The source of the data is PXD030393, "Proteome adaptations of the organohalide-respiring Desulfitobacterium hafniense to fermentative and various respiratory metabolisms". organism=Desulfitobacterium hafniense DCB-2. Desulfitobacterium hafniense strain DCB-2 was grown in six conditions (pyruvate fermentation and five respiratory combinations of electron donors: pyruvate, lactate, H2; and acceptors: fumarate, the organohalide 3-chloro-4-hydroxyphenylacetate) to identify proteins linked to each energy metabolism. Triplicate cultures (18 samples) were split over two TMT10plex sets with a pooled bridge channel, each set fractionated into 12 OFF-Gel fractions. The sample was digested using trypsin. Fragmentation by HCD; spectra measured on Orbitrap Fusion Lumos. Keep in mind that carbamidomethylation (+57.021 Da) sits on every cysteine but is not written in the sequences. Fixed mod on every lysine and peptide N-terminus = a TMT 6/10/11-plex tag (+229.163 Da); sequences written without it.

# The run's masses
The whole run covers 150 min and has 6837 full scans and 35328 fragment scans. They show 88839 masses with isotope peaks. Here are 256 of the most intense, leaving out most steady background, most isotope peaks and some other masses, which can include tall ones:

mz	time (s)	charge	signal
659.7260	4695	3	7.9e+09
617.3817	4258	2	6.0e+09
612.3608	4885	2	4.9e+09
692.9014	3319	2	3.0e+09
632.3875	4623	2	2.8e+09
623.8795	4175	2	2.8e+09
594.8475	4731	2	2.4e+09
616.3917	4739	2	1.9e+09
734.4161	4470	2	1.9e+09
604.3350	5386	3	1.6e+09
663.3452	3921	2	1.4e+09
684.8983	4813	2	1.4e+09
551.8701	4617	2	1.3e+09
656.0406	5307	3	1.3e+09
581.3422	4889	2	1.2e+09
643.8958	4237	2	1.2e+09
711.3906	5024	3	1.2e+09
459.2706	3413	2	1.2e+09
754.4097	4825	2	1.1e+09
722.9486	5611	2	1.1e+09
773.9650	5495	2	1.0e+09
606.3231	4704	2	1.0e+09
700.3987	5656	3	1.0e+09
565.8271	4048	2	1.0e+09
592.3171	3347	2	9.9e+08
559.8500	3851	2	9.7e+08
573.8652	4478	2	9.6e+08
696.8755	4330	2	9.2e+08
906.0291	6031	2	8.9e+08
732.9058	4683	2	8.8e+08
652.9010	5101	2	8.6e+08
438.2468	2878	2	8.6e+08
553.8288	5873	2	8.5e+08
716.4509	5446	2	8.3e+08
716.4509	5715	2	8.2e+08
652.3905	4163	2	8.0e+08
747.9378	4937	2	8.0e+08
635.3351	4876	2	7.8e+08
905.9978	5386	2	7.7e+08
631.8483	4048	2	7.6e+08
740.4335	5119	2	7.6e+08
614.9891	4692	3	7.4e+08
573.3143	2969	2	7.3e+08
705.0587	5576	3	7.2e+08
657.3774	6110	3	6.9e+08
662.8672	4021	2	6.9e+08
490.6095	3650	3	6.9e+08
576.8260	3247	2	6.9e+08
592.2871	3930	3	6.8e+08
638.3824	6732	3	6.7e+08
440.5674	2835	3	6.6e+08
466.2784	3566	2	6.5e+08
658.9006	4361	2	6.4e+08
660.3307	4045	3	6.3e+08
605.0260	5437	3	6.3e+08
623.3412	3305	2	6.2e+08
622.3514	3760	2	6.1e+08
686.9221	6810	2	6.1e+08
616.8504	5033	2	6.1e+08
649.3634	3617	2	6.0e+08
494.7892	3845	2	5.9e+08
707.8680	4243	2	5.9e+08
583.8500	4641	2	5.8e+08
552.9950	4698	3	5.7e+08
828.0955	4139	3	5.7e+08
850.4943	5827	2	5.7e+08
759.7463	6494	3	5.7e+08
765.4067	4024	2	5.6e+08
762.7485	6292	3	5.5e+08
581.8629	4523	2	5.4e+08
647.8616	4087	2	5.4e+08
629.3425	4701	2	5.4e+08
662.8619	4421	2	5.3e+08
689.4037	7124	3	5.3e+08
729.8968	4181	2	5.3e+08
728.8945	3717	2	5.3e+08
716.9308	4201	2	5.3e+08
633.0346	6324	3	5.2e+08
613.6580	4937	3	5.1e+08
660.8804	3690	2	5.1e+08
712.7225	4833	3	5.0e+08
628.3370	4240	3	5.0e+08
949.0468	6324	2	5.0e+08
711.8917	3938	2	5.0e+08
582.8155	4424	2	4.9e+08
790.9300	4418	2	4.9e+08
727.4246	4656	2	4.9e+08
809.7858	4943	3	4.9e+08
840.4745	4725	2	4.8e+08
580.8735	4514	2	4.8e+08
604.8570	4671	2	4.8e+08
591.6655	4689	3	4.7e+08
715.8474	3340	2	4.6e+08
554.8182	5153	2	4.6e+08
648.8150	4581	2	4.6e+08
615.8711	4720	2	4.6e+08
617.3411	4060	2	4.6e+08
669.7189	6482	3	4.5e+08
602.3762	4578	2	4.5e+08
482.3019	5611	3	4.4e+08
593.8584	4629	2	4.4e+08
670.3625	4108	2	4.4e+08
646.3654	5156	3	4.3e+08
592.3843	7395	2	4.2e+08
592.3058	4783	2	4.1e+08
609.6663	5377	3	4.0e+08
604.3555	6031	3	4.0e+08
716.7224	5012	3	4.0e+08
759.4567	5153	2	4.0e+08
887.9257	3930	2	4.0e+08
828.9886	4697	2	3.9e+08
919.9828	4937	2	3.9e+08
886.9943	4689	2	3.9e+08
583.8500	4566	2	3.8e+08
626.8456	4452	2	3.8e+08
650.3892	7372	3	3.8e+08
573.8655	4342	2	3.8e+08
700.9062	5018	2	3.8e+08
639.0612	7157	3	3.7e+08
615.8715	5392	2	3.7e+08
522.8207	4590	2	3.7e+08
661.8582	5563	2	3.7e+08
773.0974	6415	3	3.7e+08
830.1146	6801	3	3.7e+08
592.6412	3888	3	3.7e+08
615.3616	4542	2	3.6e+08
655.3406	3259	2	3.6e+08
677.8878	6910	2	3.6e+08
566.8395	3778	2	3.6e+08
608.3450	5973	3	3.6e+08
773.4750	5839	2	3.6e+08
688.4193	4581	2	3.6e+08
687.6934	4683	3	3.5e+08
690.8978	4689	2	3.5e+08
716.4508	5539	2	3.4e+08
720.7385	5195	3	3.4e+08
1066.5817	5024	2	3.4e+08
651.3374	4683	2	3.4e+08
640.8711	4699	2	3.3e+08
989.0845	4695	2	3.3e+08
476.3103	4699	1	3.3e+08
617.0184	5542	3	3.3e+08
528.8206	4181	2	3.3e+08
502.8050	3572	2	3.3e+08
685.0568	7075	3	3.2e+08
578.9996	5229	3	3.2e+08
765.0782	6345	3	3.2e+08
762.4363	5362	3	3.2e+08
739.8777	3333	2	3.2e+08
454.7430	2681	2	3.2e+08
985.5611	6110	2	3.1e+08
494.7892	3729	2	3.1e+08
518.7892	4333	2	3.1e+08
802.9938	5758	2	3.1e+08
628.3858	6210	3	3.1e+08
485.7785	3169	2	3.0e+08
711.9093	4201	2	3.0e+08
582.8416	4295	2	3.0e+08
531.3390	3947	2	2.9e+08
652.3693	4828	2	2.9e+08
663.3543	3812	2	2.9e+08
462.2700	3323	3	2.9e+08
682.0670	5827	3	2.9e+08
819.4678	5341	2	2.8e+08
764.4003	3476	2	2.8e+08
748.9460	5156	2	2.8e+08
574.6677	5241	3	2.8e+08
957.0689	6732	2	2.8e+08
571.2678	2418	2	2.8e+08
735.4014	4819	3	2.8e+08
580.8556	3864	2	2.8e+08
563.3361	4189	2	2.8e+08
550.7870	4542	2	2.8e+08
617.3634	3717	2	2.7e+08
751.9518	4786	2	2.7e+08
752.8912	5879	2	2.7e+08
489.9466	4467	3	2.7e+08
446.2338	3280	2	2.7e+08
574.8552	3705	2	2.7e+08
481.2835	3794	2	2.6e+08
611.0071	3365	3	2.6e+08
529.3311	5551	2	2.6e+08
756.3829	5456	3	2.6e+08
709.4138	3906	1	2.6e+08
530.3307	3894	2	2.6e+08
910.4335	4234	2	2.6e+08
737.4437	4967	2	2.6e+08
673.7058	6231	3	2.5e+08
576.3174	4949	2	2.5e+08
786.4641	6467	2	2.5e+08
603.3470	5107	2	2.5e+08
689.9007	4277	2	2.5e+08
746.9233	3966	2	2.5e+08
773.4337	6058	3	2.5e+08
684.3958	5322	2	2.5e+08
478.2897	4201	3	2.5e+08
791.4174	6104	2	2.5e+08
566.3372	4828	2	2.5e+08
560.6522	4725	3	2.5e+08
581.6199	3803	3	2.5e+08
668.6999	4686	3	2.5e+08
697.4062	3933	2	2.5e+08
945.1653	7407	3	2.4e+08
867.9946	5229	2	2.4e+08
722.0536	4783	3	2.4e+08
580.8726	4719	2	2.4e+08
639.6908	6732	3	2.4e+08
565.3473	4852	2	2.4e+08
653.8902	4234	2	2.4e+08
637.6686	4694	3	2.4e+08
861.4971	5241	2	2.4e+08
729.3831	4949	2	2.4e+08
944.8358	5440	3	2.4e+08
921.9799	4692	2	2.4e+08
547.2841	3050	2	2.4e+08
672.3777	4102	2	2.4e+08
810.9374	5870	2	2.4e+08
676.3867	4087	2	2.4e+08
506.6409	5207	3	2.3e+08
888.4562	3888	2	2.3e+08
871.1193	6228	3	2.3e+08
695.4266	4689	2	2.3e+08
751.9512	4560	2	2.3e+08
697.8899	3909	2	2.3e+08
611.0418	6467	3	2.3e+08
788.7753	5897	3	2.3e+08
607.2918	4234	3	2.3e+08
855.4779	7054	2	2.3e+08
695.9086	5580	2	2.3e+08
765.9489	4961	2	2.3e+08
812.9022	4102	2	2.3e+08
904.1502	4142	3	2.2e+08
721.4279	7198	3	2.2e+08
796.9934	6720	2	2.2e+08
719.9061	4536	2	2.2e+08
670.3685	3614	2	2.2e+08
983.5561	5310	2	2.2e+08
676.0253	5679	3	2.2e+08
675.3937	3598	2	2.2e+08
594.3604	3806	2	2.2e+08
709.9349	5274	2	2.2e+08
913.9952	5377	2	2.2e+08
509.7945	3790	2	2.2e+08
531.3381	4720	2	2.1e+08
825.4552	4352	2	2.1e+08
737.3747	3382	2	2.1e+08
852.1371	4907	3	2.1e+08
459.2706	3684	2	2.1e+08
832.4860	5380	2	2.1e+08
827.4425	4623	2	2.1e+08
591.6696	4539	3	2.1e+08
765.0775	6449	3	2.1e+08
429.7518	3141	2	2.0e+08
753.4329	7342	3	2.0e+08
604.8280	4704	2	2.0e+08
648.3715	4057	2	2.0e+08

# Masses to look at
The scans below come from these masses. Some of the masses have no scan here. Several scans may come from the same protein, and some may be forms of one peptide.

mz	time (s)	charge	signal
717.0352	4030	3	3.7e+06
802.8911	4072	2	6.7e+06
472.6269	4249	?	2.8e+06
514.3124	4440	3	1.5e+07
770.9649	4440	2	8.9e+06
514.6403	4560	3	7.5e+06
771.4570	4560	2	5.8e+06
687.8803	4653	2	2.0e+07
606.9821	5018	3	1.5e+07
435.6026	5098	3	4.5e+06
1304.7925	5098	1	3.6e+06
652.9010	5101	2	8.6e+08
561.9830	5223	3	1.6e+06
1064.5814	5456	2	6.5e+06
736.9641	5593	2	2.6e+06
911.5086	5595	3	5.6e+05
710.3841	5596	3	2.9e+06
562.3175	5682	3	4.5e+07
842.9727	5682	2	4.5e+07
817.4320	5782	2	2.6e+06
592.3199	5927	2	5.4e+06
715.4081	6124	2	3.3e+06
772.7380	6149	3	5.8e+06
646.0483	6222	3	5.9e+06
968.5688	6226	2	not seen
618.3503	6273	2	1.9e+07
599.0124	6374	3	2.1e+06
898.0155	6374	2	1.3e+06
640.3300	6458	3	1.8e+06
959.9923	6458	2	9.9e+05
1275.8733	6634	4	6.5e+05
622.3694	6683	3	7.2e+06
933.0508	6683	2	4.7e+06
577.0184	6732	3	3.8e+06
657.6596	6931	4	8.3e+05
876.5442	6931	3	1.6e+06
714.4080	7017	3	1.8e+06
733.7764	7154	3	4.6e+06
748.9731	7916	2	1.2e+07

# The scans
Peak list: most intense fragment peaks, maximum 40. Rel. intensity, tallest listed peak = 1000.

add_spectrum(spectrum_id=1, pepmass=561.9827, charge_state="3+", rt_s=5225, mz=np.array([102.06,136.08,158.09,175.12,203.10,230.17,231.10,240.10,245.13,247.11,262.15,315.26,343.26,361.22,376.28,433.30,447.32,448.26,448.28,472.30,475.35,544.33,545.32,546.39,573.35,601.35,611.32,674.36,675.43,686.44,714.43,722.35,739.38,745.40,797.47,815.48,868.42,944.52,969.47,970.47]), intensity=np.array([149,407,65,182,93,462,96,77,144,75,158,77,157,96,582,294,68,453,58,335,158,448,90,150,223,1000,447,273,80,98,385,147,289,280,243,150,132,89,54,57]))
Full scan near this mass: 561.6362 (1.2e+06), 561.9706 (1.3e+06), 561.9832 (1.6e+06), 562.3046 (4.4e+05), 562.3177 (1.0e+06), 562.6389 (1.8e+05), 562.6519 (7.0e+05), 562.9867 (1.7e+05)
Interpretation: DSLEAYTEAVK
Reliability: 99%
Annotation: 376.28 y1, 230.17 whole tag, 136.08 immonium Y, 745.40 b5, 674.36 b4, 475.35 y2, 546.39 y3, 102.06 immonium E, 545.32 b3, 675.43 y4

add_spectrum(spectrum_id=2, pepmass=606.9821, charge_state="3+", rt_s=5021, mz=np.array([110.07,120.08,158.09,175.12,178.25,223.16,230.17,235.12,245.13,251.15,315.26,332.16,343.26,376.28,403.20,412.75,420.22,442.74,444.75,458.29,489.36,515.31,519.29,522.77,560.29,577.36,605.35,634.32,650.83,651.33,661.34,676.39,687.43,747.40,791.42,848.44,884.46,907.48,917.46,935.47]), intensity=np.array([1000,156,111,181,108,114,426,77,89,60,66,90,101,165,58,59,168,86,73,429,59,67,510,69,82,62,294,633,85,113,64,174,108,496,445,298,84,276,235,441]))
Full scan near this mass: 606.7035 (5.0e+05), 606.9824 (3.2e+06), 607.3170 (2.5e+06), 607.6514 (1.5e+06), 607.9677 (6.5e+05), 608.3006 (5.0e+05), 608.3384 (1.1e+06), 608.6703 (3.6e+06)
Interpretation: LDFADGSHLDVASSR
Reliability: 99%
Annotation: 110.07 immonium H, 634.32 y6, 519.29 y5, 747.40 y7, 791.42 b5, 935.47 b7, 458.29 b2, 230.17 whole tag, 848.44 b6, 605.35 b3, 907.48 a7, 917.46 b7-H2O, 175.12 y1, 676.39 b4, 420.22 y4, 120.08 immonium F, 223.16 internal-HL-CO, 651.33 b10(2+) 13C, 158.09 y1-NH3, 343.26 b1, 332.16 y3-NH3, 245.13 y2-NH3, 442.74 y8(2+), 650.83 b10(2+), 884.46 y8, 315.26 a1, 577.36 a3, 251.15 internal-HL, 403.20 y4-NH3

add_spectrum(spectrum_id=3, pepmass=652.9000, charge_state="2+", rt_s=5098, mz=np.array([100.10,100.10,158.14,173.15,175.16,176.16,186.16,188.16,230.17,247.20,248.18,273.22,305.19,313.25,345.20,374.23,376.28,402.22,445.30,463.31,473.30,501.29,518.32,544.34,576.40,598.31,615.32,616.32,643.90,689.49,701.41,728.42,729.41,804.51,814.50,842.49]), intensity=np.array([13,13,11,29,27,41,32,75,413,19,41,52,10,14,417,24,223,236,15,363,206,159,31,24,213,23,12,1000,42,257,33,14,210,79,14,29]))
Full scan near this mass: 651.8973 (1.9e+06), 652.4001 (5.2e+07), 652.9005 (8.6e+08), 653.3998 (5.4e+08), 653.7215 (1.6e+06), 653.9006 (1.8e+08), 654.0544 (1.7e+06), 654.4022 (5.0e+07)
Interpretation: DGVDILSK
Reliability: 99%
Annotation: 616.32 b4, 345.20 b1, 230.17 whole tag, 463.31 y2, 689.49 y4, 402.22 b2, 376.28 y1, 576.40 y3, 729.41 b5, 473.30 a3, 501.29 b3, 804.51 y5, 643.90 precursor-H2O(2+), 701.41 a5, 842.49 b6, 374.23 a2, 598.31 b4-H2O, 445.30 y2-H2O, 814.50 a6

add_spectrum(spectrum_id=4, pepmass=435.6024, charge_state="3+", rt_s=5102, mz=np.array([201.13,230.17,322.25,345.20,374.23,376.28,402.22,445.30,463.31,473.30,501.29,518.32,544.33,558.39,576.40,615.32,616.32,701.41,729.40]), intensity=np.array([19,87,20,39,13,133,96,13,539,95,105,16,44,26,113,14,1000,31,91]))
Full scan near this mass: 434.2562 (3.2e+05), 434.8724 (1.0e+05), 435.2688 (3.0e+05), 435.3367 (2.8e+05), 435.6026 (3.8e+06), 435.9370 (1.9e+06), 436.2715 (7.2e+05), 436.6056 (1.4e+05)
Same neutral mass as scan 3, at another charge and at about the same time. Shared peaks include scan 3's b1, b2, b3, b4, b5, y1, y2 and y3.
Interpretation: DGVDILSK
Reliability: 99%
Annotation: 616.32 b4, 463.31 y2, 376.28 y1, 576.40 y3, 501.29 b3, 402.22 b2, 473.30 a3, 729.40 b5, 230.17 whole tag, 345.20 b1, 701.41 a5, 558.39 y3-H2O, 201.13 internal-LS, 445.30 y2-H2O, 374.23 a2

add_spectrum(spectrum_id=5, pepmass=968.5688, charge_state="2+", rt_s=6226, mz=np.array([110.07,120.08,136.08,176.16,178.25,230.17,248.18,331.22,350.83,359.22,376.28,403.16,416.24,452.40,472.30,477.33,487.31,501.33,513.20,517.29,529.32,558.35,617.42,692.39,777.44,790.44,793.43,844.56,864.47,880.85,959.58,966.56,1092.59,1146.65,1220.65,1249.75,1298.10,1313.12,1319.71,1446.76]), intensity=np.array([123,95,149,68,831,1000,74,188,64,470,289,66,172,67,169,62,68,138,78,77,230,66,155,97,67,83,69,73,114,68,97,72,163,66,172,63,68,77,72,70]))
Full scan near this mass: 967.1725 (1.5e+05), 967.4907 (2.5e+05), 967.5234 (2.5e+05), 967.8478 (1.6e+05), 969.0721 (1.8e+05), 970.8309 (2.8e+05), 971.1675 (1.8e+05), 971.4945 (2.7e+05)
Interpretation: EGLYTALDAGVLQK
Reliability: 99%
Annotation: 230.17 whole tag, 359.22 b1, 376.28 y1, 529.32 b3, 331.22 a1, 416.24 b2, 1220.65 b10, 1092.59 b8, 617.42 y3, 136.08 immonium Y, 501.33 a3, 864.47 b6, 959.58 y7, 692.39 b4, 844.56 y6, 1319.71 b11, 793.43 b5, 487.31 y2-NH3

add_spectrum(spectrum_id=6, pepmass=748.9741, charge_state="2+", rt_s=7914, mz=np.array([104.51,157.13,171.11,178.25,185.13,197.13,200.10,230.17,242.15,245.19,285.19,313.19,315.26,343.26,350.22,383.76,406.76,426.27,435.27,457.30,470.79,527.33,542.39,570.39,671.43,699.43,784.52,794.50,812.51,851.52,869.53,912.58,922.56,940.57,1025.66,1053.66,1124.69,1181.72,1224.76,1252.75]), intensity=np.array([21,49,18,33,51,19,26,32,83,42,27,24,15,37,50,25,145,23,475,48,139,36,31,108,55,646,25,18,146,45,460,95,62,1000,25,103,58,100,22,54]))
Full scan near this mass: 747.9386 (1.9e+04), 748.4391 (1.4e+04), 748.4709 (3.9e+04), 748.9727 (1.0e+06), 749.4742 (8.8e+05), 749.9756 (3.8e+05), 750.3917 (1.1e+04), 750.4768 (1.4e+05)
Interpretation: IGGLEIGALAGAIL
Reliability: 99%
Annotation: 940.57 b8, 699.43 b5, 869.53 b7, 812.51 b6, 570.39 b4, 1053.66 b9, 1181.72 b11, 912.58 a8, 242.15 internal-IGA, 922.56 b8-H2O, 1124.69 b10, 671.43 a5, 1252.75 b12, 185.13 internal-AL, 157.13 internal-AL-CO, 457.30 b3, 851.52 b7-H2O, 245.19 y2, 343.26 b1, 230.17 whole tag, 542.39 a4, 200.10 internal-AGA, 1025.66 a9, 784.52 a6, 313.19 internal-GALA, 1224.76 a12, 794.50 b6-H2O, 171.11 internal-GL, 315.26 a1

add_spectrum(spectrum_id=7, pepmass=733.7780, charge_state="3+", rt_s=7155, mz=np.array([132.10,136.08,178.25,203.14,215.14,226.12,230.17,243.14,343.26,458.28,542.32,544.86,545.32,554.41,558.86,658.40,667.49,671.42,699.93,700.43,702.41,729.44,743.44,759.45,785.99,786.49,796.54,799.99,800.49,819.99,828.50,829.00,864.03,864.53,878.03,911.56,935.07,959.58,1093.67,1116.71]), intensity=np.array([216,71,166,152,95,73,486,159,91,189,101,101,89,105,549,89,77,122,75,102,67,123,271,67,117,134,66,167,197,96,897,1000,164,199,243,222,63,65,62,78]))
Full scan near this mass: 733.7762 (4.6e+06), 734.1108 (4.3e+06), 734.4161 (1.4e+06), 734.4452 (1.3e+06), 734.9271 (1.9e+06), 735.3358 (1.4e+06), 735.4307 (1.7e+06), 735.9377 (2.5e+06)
Interpretation: LDSLTKPQGSLGVLEAL
Reliability: 99%
Annotation: 829.00 b12(2+) 13C, 828.50 b12(2+), 558.86 b6(2+), 230.17 whole tag, 743.44 b10(2+), 878.03 b13(2+), 132.10 y1, 800.49 b11(2+) 13C, 458.28 b2, 799.99 b11(2+), 243.14 internal-LE, 203.14 y2, 671.42 b8(2+), 700.43 b9(2+) 13C, 819.99 b12-NH3(2+), 215.14 internal-LT, 343.26 b1, 545.32 b3, 658.40 b4, 1116.71 b6, 699.93 b9(2+), 226.12 internal-PQ, 759.45 b5

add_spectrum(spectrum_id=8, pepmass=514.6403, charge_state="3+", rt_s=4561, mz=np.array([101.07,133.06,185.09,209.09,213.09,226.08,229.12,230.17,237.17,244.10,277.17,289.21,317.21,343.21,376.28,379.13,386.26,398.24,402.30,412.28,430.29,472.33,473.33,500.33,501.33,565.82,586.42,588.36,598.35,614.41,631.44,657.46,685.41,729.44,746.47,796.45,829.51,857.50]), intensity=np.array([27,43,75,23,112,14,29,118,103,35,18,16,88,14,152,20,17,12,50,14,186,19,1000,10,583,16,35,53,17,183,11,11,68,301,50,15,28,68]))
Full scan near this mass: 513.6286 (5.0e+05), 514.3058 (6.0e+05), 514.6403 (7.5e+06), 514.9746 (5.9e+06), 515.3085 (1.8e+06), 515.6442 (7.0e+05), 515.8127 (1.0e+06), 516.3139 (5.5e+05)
Interpretation: SIAIN(+0.98)QPDPK
Reliability: 98%
Annotation: 473.33 y2, 501.33 b3, 729.44 b5, 430.29 b2, 614.41 b4, 376.28 y1, 230.17 whole tag, 213.09 internal-PD, 237.17 y2(2+), 317.21 b1, 185.09 internal-PD-CO, 857.50 b6, 685.41 y4, 588.36 y3, 402.30 a2, 244.10 internal-N(+0.98)Q, 586.42 a4, 229.12 internal-IN(+0.98), 829.51 a6, 101.07 immonium Q, 289.21 a1, 796.45 y5-NH3, 412.28 b2-H2O, 343.21 y4(2+), 398.24 y5-H2O(2+)

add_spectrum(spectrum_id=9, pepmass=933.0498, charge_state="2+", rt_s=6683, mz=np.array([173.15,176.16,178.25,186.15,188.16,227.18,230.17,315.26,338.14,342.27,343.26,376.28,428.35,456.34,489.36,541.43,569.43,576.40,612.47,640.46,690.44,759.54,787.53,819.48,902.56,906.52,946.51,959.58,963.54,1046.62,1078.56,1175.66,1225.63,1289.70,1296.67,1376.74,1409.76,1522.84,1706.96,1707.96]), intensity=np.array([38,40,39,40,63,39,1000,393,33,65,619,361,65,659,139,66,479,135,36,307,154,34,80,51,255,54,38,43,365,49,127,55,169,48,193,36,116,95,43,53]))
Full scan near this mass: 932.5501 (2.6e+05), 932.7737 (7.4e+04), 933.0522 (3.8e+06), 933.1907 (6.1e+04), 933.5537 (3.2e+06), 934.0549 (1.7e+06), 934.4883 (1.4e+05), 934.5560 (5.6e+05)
Interpretation: ILLAFDGSENSLK
Reliability: 99%
Annotation: 230.17 whole tag, 456.34 b2, 343.26 b1, 569.43 b3, 315.26 a1, 963.54 y7, 376.28 y1, 640.46 b4, 902.56 b6, 1296.67 y10, 1225.63 y9, 690.44 y4, 489.36 y2, 576.40 y3, 1078.56 y8, 1409.76 y11, 1522.84 y12, 787.53 b5, 541.43 a3, 428.35 a2, 1175.66 b9, 906.52 y6, 819.48 y5, 1046.62 b8, 1289.70 b10, 959.58 b7, 227.18 internal-LL, 946.51 y7-NH3, 612.47 a4, 1376.74 b11, 759.54 a5

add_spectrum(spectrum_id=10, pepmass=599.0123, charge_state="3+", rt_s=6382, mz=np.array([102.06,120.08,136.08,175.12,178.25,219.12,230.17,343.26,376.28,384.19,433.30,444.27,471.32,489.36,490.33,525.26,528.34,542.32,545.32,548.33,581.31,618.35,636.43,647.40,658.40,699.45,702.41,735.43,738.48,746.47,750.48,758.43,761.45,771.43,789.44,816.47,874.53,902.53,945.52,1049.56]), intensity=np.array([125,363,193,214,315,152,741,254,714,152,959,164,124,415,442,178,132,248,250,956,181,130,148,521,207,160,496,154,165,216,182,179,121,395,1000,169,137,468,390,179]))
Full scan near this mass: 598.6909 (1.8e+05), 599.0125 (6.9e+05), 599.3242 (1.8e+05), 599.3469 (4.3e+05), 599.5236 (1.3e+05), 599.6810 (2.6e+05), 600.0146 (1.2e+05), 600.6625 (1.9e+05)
Interpretation: IFPDSLM(+15.99)VVDGK
Reliability: 99%
Annotation: 789.44 b5, 433.30 y2, 548.33 y3, 230.17 whole tag, 376.28 y1, 647.40 y4, 702.41 b4, 902.53 b6, 490.33 b2, 771.43 b5-H2O, 120.08 immonium F, 343.26 b1, 746.47 y5, 1049.56 b7, 874.53 a6, 761.45 a5

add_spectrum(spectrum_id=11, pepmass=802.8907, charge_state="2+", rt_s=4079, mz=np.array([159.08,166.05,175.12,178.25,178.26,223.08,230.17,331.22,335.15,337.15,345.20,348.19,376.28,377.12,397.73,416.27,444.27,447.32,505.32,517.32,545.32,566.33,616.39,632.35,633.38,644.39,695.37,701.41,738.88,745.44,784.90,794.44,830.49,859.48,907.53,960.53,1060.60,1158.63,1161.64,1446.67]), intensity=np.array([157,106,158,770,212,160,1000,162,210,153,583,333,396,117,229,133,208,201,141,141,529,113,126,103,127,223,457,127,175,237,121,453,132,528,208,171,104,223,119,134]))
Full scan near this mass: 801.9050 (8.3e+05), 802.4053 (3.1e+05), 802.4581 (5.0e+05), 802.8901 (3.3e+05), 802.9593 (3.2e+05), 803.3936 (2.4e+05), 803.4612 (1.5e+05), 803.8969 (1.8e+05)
Interpretation: HAGAEVICTDVGM(+15.99)
Reliability: 99%
Annotation: 230.17 whole tag, 695.37 b5, 794.44 b6, 397.73 b6(2+), 907.53 b7, 223.08 y2, 159.08 y2-CH4SO, 566.33 b4, 166.05 y1

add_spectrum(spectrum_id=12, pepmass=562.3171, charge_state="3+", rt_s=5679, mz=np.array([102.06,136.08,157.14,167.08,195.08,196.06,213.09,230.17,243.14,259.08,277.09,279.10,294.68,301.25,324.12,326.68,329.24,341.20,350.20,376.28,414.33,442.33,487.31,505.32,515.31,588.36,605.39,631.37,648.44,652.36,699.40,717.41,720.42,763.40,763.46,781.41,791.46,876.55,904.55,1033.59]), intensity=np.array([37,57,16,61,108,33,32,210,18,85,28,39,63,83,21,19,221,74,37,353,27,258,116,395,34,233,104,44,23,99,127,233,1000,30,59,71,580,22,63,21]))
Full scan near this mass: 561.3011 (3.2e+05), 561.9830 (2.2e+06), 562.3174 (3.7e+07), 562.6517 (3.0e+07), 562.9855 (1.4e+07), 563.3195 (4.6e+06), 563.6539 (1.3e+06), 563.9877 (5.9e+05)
Interpretation: VIYDAIEM(+15.99)EK
Reliability: 99%
Annotation: 720.42 b4, 791.46 b5, 505.32 y2, 376.28 y1, 442.33 b2, 717.41 y4-CH4SO, 588.36 y3-CH4SO, 329.24 b1, 230.17 whole tag, 487.31 y2-H2O, 605.39 b3, 652.36 y3, 259.08 internal-EM(+15.99)-H2O, 301.25 a1, 781.41 y4, 904.55 b6, 294.68 y3-CH4SO(2+), 763.46 a5, 136.08 immonium Y, 279.10 internal-YD, 102.06 immonium E, 763.40 y4-H2O, 277.09 internal-EM(+15.99), 414.33 a2, 876.55 a6, 1033.59 b7, 326.68 y3(2+), 243.14 internal-IE

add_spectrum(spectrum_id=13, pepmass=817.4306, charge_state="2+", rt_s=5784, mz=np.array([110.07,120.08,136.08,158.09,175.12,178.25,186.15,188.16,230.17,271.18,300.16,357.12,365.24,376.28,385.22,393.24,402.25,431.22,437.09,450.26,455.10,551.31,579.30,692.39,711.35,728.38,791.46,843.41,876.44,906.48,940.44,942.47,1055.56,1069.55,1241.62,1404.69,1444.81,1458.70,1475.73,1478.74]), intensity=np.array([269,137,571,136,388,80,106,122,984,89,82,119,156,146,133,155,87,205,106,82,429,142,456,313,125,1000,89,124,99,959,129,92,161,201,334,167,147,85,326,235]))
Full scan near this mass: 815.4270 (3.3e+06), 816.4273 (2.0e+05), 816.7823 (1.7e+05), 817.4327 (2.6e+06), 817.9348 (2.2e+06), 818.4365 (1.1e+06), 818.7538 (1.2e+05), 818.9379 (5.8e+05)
Interpretation: YGELVDYYGGLR
Reliability: 99%
Annotation: 728.38 y6, 230.17 whole tag, 906.48 b6, 136.08 immonium Y, 579.30 b3, 175.12 y1, 1241.62 y11, 692.39 b4, 1069.55 b7, 1055.56 y9, 365.24 a1, 393.24 b1, 551.31 a3, 158.09 y1-NH3, 385.22 y4-NH3, 711.35 y6-NH3, 843.41 y7, 942.47 y8, 791.46 b5, 271.18 y2-NH3, 402.25 y4, 300.16 internal-GEL, 450.26 b2

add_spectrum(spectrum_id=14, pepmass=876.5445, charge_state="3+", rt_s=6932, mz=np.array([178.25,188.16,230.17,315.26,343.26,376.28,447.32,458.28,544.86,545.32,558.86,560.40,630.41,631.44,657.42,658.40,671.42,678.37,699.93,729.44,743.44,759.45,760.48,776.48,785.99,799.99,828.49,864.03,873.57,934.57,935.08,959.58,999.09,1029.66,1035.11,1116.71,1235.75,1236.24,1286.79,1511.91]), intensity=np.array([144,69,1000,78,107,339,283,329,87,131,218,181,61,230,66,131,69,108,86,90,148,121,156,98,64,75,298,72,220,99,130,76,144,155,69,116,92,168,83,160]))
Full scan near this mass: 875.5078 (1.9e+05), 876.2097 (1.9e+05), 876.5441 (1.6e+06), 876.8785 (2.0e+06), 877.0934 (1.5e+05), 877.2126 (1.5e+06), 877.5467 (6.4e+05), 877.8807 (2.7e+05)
Relative to scan 7, the neutral mass is about 428.30 Da heavier. Shared peaks include scan 7's b5, b6, b6(2+), b8(2+), b9(2+), b10(2+), b11(2+) and b12(2+). Moved by the same mass: scan 7's y1 to 560.40 (y3 here), y2 to 631.44 (y4 here).
Interpretation: LDSLTKPQGSLGVLEALAK
Reliability: 99%
Annotation: 230.17 whole tag, 376.28 y1, 458.28 b2, 828.49 b12(2+), 447.32 y2, 631.44 y4, 873.57 y6, 558.86 b6(2+), 560.40 y3, 1511.91 y13, 760.48 y5, 1029.66 y8, 743.44 b10(2+), 999.09 b15(2+), 658.40 b4, 545.32 b3, 935.08 b14(2+) 13C, 759.45 b5, 1116.71 b6, 343.26 b1, 934.57 b14(2+), 699.93 b9(2+), 1286.79 y11, 315.26 a1, 799.99 b11(2+), 671.42 b8(2+), 630.41 a4

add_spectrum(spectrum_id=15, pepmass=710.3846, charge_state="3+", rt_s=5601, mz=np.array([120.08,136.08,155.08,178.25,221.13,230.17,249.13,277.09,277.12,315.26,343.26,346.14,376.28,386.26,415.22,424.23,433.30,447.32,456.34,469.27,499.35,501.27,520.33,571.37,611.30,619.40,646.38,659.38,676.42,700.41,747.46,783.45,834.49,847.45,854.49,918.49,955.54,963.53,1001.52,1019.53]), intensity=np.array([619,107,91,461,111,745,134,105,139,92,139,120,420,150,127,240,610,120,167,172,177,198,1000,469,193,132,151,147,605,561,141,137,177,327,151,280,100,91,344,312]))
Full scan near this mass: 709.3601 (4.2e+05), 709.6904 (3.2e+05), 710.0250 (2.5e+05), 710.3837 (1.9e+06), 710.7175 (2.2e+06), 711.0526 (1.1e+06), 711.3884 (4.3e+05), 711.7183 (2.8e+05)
Interpretation: ILN(+0.98)EM(+15.99)ATFESAGVSGK
Reliability: 99%
Annotation: 520.33 y3, 230.17 whole tag, 120.08 immonium F, 433.30 y2, 676.42 y5, 700.41 b4, 571.37 b3, 376.28 y1, 1001.52 b7-H2O, 847.45 b5, 1019.53 b7, 918.49 b6, 834.49 y7, 456.34 b2, 854.49 b6-CH4SO, 747.46 y6, 277.12 internal-FE, 343.26 b1, 783.45 b5-CH4SO, 249.13 internal-TF, 619.40 y4, 221.13 internal-TF-CO, 277.09 internal-EM(+15.99), 955.54 b7-CH4SO, 315.26 a1, 963.53 y8

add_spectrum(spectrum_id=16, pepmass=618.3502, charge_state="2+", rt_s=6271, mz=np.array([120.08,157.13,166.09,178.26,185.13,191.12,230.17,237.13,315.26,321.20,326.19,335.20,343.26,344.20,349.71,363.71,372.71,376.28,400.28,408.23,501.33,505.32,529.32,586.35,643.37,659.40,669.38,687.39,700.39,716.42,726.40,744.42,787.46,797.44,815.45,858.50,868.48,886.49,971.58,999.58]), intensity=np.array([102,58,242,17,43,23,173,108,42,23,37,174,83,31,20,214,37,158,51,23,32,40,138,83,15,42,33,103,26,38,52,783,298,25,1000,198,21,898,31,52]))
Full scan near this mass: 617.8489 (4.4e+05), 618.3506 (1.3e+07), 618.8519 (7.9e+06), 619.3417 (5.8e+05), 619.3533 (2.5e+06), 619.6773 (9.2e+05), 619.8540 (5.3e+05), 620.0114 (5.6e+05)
Interpretation: LGEGTGAAIAF
Reliability: 99%
Annotation: 815.45 b7, 886.49 b8, 744.42 b6, 787.46 a7, 166.09 y1, 858.50 a8, 230.17 whole tag, 529.32 b3, 237.13 y2, 687.39 b5, 120.08 immonium F, 586.35 b4, 343.26 b1, 157.13 internal-AI-CO, 999.58 b9, 726.40 b6-H2O, 400.28 b2, 185.13 internal-AI, 315.26 a1, 659.40 a5, 716.42 a6, 669.38 b5-H2O, 501.33 a3, 971.58 a9, 797.44 b7-H2O, 868.48 b8-H2O

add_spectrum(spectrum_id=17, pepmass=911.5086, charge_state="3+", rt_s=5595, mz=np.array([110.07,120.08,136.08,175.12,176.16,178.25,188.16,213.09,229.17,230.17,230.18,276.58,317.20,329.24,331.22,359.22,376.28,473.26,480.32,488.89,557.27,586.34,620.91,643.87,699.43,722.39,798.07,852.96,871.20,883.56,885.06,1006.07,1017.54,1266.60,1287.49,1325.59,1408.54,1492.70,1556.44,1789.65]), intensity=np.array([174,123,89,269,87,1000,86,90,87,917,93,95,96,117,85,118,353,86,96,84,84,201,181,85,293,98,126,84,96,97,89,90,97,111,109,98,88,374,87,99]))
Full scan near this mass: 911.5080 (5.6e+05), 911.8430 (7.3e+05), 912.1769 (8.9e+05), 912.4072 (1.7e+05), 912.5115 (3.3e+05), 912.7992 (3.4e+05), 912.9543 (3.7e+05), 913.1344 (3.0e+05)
Interpretation: ENLLLAKPEATNEELYEAAR
Reliability: 99%
Annotation: 230.17 whole tag, 1492.70 y13, 699.43 b4, 175.12 y1, 586.34 b3, 620.91 b7(2+), 359.22 b1, 1266.60 y11, 722.39 y6, 883.56 b6, 317.20 y3, 1006.07 b14(2+), 136.08 immonium Y, 473.26 b2, 331.22 a1

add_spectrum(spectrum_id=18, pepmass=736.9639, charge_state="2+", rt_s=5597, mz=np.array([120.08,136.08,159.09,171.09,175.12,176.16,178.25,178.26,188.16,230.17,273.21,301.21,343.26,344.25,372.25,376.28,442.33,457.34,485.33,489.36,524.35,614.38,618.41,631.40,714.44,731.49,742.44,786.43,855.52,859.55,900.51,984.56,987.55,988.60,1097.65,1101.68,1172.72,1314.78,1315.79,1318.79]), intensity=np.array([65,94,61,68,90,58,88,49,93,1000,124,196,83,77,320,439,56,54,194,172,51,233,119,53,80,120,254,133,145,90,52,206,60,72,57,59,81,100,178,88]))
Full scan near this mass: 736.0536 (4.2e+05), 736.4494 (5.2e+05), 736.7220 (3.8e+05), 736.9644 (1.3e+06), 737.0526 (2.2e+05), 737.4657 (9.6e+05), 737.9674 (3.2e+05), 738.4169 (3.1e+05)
Interpretation: AALEQLELK
Reliability: 99%
Annotation: 230.17 whole tag, 376.28 y1, 372.25 b2, 742.44 b5, 614.38 b4, 984.56 b7, 301.21 b1, 485.33 b3, 489.36 y2, 855.52 b6, 273.21 a1, 731.49 y4, 618.41 y3, 859.55 y5, 1172.72 y8, 714.44 a5, 344.25 a2, 988.60 y6, 1101.68 y7, 1097.65 b8, 457.34 a3

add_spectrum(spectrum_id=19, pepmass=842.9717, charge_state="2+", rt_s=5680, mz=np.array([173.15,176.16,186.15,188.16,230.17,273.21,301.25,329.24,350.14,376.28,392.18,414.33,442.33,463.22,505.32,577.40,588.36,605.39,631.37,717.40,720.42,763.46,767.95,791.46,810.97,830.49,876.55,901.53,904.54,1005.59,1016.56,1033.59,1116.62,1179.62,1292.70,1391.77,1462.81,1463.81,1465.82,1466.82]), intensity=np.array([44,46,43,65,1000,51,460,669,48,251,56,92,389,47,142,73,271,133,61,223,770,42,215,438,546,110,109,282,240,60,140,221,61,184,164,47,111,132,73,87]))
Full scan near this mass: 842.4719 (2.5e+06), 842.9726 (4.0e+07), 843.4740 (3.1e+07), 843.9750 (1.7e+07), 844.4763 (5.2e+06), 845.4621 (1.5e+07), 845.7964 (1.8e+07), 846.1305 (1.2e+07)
Same neutral mass as scan 12, in a different charge state and at about the same time. Shared peaks include scan 12's b2, b3, b4, b5, b6, b7, y1 and y2.
Interpretation: VIYDAIEM(+15.99)EK
Reliability: 99%
Annotation: 230.17 whole tag, 720.42 b4, 329.24 b1, 810.97 precursor-CH4SO(2+), 301.25 a1, 791.46 b5, 442.33 b2, 901.53 y6-CH4SO, 588.36 y3-CH4SO, 376.28 y1, 904.54 b6, 717.40 y4-CH4SO, 1033.59 b7, 1179.62 y8-CH4SO, 1292.70 y9-CH4SO, 505.32 y2, 1016.56 y7-CH4SO, 605.39 b3, 830.49 y5-CH4SO, 876.55 a6, 414.33 a2, 577.40 a3, 1116.62 b8-CH4SO, 1005.59 a7, 392.18 internal-IYD, 350.14 internal-YDA, 463.22 internal-IYDA, 763.46 a5

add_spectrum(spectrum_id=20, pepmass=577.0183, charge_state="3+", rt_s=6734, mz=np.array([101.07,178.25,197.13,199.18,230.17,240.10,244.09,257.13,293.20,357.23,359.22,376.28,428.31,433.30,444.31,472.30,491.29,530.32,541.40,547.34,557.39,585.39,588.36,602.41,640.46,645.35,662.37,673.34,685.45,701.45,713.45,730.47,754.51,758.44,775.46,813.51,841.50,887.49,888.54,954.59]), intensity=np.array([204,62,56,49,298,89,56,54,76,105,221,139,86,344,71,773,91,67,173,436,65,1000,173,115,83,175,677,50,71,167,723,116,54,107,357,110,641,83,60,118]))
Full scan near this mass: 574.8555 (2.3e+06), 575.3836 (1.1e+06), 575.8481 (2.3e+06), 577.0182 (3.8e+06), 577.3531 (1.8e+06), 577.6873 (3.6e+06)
Interpretation: ELLQQLLDNGK
Reliability: 99%
Annotation: 585.39 b3, 472.30 b2, 713.45 b4, 662.37 y4, 841.50 b5, 547.34 y3, 775.46 y5, 433.30 y2, 230.17 whole tag, 359.22 b1, 101.07 immonium Q, 645.35 y4-NH3, 376.28 y1, 954.59 b6, 813.51 a5, 758.44 y5-NH3, 444.31 a2, 685.45 a4, 530.32 y3-NH3, 557.39 a3, 888.54 y6, 257.13 internal-QQ

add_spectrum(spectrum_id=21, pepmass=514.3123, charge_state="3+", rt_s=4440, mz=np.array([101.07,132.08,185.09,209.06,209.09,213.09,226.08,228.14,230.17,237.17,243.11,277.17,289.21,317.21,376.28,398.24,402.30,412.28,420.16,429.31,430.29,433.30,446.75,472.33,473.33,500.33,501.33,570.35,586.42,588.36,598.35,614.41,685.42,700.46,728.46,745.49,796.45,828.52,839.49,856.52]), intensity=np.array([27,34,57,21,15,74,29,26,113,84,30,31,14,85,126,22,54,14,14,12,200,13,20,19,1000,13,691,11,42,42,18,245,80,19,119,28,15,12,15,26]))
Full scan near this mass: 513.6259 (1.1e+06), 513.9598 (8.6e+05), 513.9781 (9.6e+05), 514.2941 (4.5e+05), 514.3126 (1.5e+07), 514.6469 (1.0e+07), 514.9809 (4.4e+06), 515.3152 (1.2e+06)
Compared with scan 8, this peptide measures about 0.98 Da lighter. Shared peaks include that scan's b2, b3, b4, y1, y2, y2(2+), y3 and y4. Moved by the same mass: that scan's b5 to 728.46, b6 to 856.52.
Interpretation: SIAINQPDPK
Reliability: 99%
Annotation: 473.33 y2, 501.33 b3, 614.41 b4, 430.29 b2, 376.28 y1, 728.46 b5, 230.17 whole tag, 317.21 b1, 237.17 y2(2+), 685.42 y4, 213.09 internal-PD, 185.09 internal-PD-CO, 402.30 a2, 586.42 a4, 588.36 y3, 243.11 internal-NQ, 101.07 immonium Q, 228.14 internal-IN, 856.52 b6, 398.24 y5-H2O(2+), 700.46 a5, 839.49 b6-NH3, 796.45 y5-NH3, 412.28 b2-H2O, 289.21 a1, 828.52 a6, 570.35 y3-H2O

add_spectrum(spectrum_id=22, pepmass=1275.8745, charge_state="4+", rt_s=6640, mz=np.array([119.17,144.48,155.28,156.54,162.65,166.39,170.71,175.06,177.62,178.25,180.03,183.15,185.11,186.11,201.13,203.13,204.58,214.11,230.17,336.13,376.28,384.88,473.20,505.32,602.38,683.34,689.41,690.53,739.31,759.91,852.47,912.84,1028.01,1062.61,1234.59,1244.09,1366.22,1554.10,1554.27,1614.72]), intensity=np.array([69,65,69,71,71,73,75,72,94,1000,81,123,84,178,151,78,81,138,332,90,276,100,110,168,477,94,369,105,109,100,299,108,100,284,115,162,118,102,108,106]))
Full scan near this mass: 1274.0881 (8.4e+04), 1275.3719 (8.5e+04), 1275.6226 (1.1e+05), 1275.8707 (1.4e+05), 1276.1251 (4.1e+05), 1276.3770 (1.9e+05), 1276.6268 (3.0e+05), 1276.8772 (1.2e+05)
Interpretation: unassigned

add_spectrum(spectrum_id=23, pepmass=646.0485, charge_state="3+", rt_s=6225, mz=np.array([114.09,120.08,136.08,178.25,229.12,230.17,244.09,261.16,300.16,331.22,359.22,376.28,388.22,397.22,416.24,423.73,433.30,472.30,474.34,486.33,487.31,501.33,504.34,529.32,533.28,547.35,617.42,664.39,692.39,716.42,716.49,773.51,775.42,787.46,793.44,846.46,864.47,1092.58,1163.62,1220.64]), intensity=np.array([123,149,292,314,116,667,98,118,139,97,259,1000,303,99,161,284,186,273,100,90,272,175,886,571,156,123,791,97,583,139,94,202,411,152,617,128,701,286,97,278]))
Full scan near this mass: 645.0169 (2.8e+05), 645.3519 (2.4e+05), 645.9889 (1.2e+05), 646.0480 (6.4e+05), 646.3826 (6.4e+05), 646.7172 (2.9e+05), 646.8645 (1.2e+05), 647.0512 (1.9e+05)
The same neutral mass as scan 5, in a different charge state and at about the same time. Recurring here: that scan's b3, b4, b5, b6, b8, b10, y1 and y3.
Interpretation: EGLYTALDAGVLQK
Reliability: 99%
Annotation: 376.28 y1, 504.34 y2, 617.42 y3, 864.47 b6, 230.17 whole tag, 793.44 b5, 692.39 b4, 529.32 b3, 775.42 b5-H2O, 136.08 immonium Y, 1092.58 b8, 1220.64 b10, 487.31 y2-NH3, 359.22 b1, 773.51 y5, 501.33 a3, 416.24 b2, 300.16 internal-ALD, 846.46 b6-H2O, 229.12 internal-LD, 244.09 internal-DAG, 1163.62 b9, 331.22 a1, 664.39 a4, 716.49 y4, 486.33 y2-H2O

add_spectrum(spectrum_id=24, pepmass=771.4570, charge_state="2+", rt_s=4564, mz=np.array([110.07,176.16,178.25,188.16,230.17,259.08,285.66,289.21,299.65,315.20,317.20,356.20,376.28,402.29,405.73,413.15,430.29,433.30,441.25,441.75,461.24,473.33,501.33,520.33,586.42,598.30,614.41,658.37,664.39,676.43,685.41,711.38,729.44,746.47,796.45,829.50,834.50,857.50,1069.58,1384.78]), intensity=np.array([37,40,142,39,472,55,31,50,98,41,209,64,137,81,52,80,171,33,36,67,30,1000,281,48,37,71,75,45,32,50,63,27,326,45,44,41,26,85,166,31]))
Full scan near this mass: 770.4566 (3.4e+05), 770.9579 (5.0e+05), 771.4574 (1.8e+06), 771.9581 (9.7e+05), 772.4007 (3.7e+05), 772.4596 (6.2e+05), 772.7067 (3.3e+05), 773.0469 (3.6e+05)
Same neutral mass as scan 8, in a different charge state and at about the same time. Recurring here: scan 8's b2, b3, b4, b5, b6, y1, y2 and y4.
Interpretation: SIAIN(+0.98)QPDPK
Reliability: 99%
Annotation: 473.33 y2, 230.17 whole tag, 729.44 b5, 501.33 b3, 317.20 b1, 430.29 b2, 1069.58 b8, 376.28 y1, 857.50 b6, 402.29 a2, 614.41 b4, 685.41 y4, 289.21 a1, 796.45 y5-NH3, 829.50 a6, 586.42 a4

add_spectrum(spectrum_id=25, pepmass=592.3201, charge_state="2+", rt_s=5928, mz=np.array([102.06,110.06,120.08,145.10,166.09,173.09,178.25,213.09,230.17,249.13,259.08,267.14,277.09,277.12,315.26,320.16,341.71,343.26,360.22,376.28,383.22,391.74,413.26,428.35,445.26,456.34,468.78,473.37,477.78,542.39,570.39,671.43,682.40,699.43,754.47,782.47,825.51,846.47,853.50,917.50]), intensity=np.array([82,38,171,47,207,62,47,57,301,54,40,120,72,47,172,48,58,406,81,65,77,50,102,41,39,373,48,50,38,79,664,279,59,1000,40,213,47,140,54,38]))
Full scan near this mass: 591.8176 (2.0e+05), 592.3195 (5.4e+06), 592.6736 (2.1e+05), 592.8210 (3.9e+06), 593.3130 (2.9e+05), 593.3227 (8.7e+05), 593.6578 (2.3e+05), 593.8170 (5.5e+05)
Interpretation: ILNEM(+15.99)ATF
Reliability: 99%
Annotation: 699.43 b4, 570.39 b3, 343.26 b1, 456.34 b2, 230.17 whole tag, 671.43 a4, 782.47 b5-CH4SO, 166.09 y1, 315.26 a1, 120.08 immonium F, 846.47 b5, 267.14 y2, 102.06 immonium E, 542.39 a3, 277.09 internal-EM(+15.99), 173.09 internal-AT, 682.40 b4-NH3, 853.50 b6-CH4SO, 249.13 y2-H2O, 320.16 y3-H2O, 145.10 internal-AT-CO, 428.35 a2, 259.08 internal-EM(+15.99)-H2O, 917.50 b6

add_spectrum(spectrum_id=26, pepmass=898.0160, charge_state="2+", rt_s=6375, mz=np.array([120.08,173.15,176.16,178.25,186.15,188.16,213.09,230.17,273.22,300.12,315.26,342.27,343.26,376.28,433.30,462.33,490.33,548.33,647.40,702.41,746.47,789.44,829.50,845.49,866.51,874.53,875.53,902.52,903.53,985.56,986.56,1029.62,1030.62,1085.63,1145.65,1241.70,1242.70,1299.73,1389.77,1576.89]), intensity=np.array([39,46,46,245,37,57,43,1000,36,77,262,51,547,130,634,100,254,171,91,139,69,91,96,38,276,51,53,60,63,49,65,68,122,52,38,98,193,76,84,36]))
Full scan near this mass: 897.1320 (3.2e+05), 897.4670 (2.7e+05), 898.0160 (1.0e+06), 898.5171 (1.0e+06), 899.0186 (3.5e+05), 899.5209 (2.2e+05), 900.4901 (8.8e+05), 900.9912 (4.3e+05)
Same neutral mass as scan 10, at another charge and at about the same time. The peaks in common include that scan's b4, b5, b6, y1, y2, y3, y4 and y5.
Interpretation: IFPDSLM(+15.99)VVDGK
Reliability: 99%
Annotation: 230.17 whole tag, 433.30 y2, 343.26 b1, 315.26 a1, 490.33 b2, 548.33 y3, 702.41 b4, 376.28 y1, 462.33 a2, 1241.70 y10-CH4SO, 829.50 y6-CH4SO, 647.40 y4, 789.44 b5, 300.12 internal-PDS, 746.47 y5, 1029.62 y8-CH4SO, 903.53 b6 13C, 902.52 b6, 875.53 a6 13C, 874.53 a6, 985.56 b7-CH4SO, 213.09 internal-PD, 120.08 immonium F

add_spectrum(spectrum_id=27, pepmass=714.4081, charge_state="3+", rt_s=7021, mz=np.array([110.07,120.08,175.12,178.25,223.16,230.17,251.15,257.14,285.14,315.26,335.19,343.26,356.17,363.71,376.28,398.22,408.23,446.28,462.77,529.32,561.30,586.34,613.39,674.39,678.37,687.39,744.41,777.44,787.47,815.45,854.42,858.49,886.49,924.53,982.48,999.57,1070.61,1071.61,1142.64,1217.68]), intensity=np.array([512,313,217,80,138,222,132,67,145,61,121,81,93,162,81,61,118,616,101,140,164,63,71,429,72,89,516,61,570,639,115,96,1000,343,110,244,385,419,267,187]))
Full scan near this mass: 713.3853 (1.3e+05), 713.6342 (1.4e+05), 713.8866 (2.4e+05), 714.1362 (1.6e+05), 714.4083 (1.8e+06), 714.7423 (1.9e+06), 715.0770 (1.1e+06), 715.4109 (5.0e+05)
Relative to scan 16, this peptide measures about 905.52 Da heavier. The peaks in common include scan 16's b1, b3, b4, b5, b6, b7, b8 and b9. Shifted by that mass: scan 16's y1 to 1071.61 (y9 here), y2 to 1142.64 (y10 here).
Interpretation: LGEGTGAAIAFHLLDASIR
Reliability: 99%
Annotation: 886.49 b8, 815.45 b7, 446.28 y4, 787.47 y7, 744.41 b6, 110.07 immonium H, 674.39 y6, 1071.61 y9, 1070.61 b10, 924.53 y8, 120.08 immonium F, 1142.64 y10, 999.57 b9, 230.17 whole tag, 175.12 y1, 1217.68 b11, 561.30 y5, 285.14 internal-FH, 529.32 b3, 223.16 internal-HL-CO, 251.15 internal-HL, 462.77 y8(2+), 858.49 a8, 356.17 internal-AFH, 687.39 b5, 343.26 b1, 257.14 internal-FH-CO, 586.34 b4, 315.26 a1, 398.22 internal-FHL

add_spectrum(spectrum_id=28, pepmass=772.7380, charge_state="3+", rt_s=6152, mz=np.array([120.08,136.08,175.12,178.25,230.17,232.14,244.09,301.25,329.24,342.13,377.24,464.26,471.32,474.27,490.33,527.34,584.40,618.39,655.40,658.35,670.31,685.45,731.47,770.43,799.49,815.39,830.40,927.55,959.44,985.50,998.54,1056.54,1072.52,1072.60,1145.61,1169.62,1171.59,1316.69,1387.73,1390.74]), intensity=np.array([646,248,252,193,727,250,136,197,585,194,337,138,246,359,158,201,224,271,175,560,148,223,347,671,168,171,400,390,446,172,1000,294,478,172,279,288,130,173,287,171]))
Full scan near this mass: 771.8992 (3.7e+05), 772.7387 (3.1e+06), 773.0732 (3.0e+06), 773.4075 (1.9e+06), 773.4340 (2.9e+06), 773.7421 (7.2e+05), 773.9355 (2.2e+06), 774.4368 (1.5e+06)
Interpretation: VPTQDLDFVIEGDGHAFAR
Reliability: 99%
Annotation: 998.54 b7, 230.17 whole tag, 770.43 b5, 120.08 immonium F, 329.24 b1, 658.35 y6, 1072.52 y10, 959.44 y9, 830.40 y8, 1145.61 b8, 175.12 y1, 527.34 b3, 301.25 a1, 655.40 b4, 670.31 internal-PTQDLD, 464.26 y4, 244.09 internal-QD, 1171.59 y11

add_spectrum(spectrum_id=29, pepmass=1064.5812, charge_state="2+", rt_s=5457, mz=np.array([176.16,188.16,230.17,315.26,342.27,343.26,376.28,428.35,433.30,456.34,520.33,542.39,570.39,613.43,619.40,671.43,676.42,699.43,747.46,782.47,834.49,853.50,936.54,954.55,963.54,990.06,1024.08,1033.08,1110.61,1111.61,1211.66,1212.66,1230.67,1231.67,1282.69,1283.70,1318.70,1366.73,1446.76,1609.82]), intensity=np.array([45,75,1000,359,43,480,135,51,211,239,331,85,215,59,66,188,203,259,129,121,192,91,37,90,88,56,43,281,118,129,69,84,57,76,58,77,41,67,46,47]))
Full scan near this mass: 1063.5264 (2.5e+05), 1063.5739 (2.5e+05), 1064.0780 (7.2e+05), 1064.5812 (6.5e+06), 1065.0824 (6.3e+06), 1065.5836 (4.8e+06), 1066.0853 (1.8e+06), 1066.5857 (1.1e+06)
Compared with scan 15, the neutral mass is about 0.98 Da lighter. Recurring here: that scan's y1, y2, y3, y4, y5, y6, y7 and y8. Moved by the same mass: that scan's b3 to 570.39, b4 to 699.43.
Interpretation: ILNEM(+15.99)ATFESAGVSGK
Reliability: 99%
Annotation: 230.17 whole tag, 343.26 b1, 315.26 a1, 520.33 y3, 699.43 b4, 456.34 b2, 570.39 b3, 433.30 y2, 676.42 y5, 834.49 y7, 671.43 a4, 376.28 y1, 1111.61 y9 13C, 747.46 y6, 782.47 b5-CH4SO, 1110.61 y9, 853.50 b6-CH4SO, 954.55 b7-CH4SO, 963.54 y8, 542.39 a3, 1212.66 y10 13C, 1283.70 y11 13C, 1231.67 b9-CH4SO 13C, 1211.66 y10, 619.40 y4, 1282.69 y11, 1230.67 b9-CH4SO, 428.35 a2

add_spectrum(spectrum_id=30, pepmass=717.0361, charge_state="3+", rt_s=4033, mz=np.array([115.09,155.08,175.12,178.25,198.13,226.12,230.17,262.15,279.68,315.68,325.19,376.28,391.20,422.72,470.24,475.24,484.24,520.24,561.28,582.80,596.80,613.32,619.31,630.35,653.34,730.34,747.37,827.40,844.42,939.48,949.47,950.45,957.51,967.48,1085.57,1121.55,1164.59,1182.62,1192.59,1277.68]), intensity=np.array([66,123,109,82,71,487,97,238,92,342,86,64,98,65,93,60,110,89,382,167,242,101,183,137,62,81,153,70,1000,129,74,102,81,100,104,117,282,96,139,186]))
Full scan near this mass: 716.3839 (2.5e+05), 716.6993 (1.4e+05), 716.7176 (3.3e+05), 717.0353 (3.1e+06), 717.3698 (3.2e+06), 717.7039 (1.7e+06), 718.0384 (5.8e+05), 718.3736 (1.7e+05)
Interpretation: REDYSSPGALPQVEESR
Reliability: 99%
Annotation: 844.42 y7, 226.12 internal-PQ, 561.28 b8(2+), 315.68 b3(2+), 1164.59 a9, 596.80 b9(2+), 262.15 y2, 619.31 y5, 747.37 y6, 1192.59 b9, 630.35 b3, 939.48 a6, 155.08 internal-PG, 1121.55 b8, 484.24 b6(2+), 175.12 y1, 1085.57 y10, 950.45 b6-NH3, 613.32 b3-NH3, 967.48 b6, 391.20 y3, 230.17 whole tag, 1182.62 y11, 520.24 y4, 325.19 internal-PQV, 730.34 y6-NH3, 957.51 y8, 949.47 b6-H2O, 198.13 internal-PQ-CO, 827.40 y7-NH3, 422.72 y7(2+), 653.34 b10(2+), 475.24 b6-H2O(2+)

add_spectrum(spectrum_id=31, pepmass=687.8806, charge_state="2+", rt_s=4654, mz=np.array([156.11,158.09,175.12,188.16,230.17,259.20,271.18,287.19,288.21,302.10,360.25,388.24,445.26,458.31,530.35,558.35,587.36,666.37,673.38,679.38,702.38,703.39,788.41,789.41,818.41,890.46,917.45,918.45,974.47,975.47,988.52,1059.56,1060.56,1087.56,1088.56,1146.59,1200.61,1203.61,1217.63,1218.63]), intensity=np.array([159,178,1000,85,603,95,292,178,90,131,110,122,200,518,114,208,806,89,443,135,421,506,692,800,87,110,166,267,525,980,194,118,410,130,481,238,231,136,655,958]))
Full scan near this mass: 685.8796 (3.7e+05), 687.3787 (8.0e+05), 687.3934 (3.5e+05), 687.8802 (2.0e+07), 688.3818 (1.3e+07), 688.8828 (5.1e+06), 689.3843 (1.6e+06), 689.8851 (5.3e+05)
Interpretation: GTGLDDEGLIR
Reliability: 99%
Annotation: 175.12 y1, 587.36 y5, 788.41 b6, 230.17 whole tag, 974.47 b8, 458.31 y4, 1088.56 y10, 673.38 b5, 702.38 y6, 271.18 y2-NH3, 558.35 b4, 445.26 b3, 158.09 y1-NH3, 287.19 b1, 917.45 b7, 302.10 internal-DEG, 1087.56 b9, 388.24 b2, 1059.56 a9, 530.35 a4, 360.25 a2, 259.20 a1, 288.21 y2

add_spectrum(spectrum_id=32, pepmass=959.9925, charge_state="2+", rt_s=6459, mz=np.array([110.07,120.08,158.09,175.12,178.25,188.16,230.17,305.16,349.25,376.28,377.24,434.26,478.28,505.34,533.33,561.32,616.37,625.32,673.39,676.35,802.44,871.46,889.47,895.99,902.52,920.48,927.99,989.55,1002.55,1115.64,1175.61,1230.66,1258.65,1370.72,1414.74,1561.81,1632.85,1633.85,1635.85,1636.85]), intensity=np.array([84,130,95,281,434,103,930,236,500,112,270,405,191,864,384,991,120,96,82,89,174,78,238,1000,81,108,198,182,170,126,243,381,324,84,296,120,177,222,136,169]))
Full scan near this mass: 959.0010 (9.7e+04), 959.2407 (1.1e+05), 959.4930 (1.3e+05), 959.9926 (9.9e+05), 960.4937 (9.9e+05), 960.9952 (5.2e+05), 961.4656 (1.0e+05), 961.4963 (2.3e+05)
Interpretation: FGVM(+15.99)GESLLDM(+15.99)GVFR
Reliability: 90%
Annotation: 561.32 y5-CH4SO, 230.17 whole tag, 505.34 a3, 349.25 a1, 434.26 b2, 533.33 b3, 1230.66 b10-CH4SO, 175.12 y1, 377.24 b1, 1175.61 y11-CH4SO, 889.47 b7-CH4SO, 305.16 y2-NH3, 927.99 precursor-CH4SO(2+), 478.28 y4, 989.55 y9-CH4SO, 802.44 b6-CH4SO, 1002.55 b8-CH4SO, 120.08 immonium F, 1115.64 b9-CH4SO, 616.37 b4-CH4SO, 625.32 y5, 158.09 y1-NH3, 676.35 y6-CH4SO, 673.39 b5-CH4SO, 902.52 y8-CH4SO

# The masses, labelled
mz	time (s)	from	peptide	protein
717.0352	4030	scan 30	REDYSSPGALPQVEESR	Polynucleotide adenylyltransferase region (B8FPL4)
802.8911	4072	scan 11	HAGAEVICTDVGM(+15.99)	cobT
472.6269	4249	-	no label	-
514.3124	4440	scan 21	SIAINQPDPK	cobT
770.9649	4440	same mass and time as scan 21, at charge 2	SIAINQPDPK	cobT
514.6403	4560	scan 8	SIAIN(+0.98)QPDPK	cobT
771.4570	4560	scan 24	SIAIN(+0.98)QPDPK	cobT
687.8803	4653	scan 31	GTGLDDEGLIR	cobT
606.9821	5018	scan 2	LDFADGSHLDVASSR	Polynucleotide adenylyltransferase region (B8FPL4)
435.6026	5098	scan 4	DGVDILSK	cobT
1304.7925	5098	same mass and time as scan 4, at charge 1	DGVDILSK	cobT
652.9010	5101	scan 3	DGVDILSK	cobT
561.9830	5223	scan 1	DSLEAYTEAVK	Polynucleotide adenylyltransferase region (B8FPL4)
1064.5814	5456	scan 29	ILNEM(+15.99)ATFESAGVSGK	cobT
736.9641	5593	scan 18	AALEQLELK	cobT
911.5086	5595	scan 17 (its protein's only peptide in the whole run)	ENLLLAKPEATNEELYEAAR	ABC transporter, CydDC cysteine exporter (CydDC-E) family, permease/ATP-binding protein CydC (B8G251) (rests on one peptide)
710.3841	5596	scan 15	ILN(+0.98)EM(+15.99)ATFESAGVSGK	cobT
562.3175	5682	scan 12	VIYDAIEM(+15.99)EK	UspA domain protein (B8FXL6)
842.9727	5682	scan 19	VIYDAIEM(+15.99)EK	UspA domain protein (B8FXL6)
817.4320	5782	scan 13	YGELVDYYGGLR	Polynucleotide adenylyltransferase region (B8FPL4)
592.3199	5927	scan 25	ILNEM(+15.99)ATF	cobT
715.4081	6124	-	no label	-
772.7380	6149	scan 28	VPTQDLDFVIEGDGHAFAR	Polynucleotide adenylyltransferase region (B8FPL4)
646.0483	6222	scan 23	EGLYTALDAGVLQK	Polynucleotide adenylyltransferase region (B8FPL4)
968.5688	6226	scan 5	EGLYTALDAGVLQK	Polynucleotide adenylyltransferase region (B8FPL4)
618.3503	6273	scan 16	LGEGTGAAIAF	cobT
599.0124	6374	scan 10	IFPDSLM(+15.99)VVDGK	Polynucleotide adenylyltransferase region (B8FPL4)
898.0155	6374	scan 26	IFPDSLM(+15.99)VVDGK	Polynucleotide adenylyltransferase region (B8FPL4)
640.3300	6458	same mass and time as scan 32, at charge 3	FGVM(+15.99)GESLLDM(+15.99)GVFR	Polynucleotide adenylyltransferase region (B8FPL4)
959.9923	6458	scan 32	FGVM(+15.99)GESLLDM(+15.99)GVFR	Polynucleotide adenylyltransferase region (B8FPL4)
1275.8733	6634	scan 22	no label	-
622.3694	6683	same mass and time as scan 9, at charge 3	ILLAFDGSENSLK	UspA domain protein (B8FXL6)
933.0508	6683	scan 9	ILLAFDGSENSLK	UspA domain protein (B8FXL6)
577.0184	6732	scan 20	ELLQQLLDNGK	Polynucleotide adenylyltransferase region (B8FPL4)
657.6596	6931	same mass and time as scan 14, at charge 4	LDSLTKPQGSLGVLEALAK	cobT
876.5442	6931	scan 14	LDSLTKPQGSLGVLEALAK	cobT
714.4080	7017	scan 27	LGEGTGAAIAFHLLDASIR	cobT
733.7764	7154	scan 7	LDSLTKPQGSLGVLEAL	cobT
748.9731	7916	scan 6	IGGLEIGALAGAIL	cobT

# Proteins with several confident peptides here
- Scans 1, 2, 5, 10, 13, 20, 23, 26, 28, 30 and 32: 9 peptides of Polynucleotide adenylyltransferase region (Dhaf_3428, B8FPL4). These scans cover residues 24-35, 189-199, 488-506, 528-559, 583-594, 636-649, 668-682 and 795-805 of its 873 residues.
- Scans 3, 4, 6, 7, 8, 11, 14, 15, 16, 18, 21, 24, 25, 27, 29 and 31: 12 peptides of Nicotinate-nucleotide--dimethylbenzimidazole phosphoribosyltransferase (cobT, B8G2F3). These scans cover residues 44-62, 122-134, 220-230, 238-269, 316-324 and 333-367 of its 368 residues.
- Scans 9, 12 and 19: 2 peptides of UspA domain protein (Dhaf_4616, B8FXL6). These scans cover residues 5-17 and 49-58 of its 141 residues.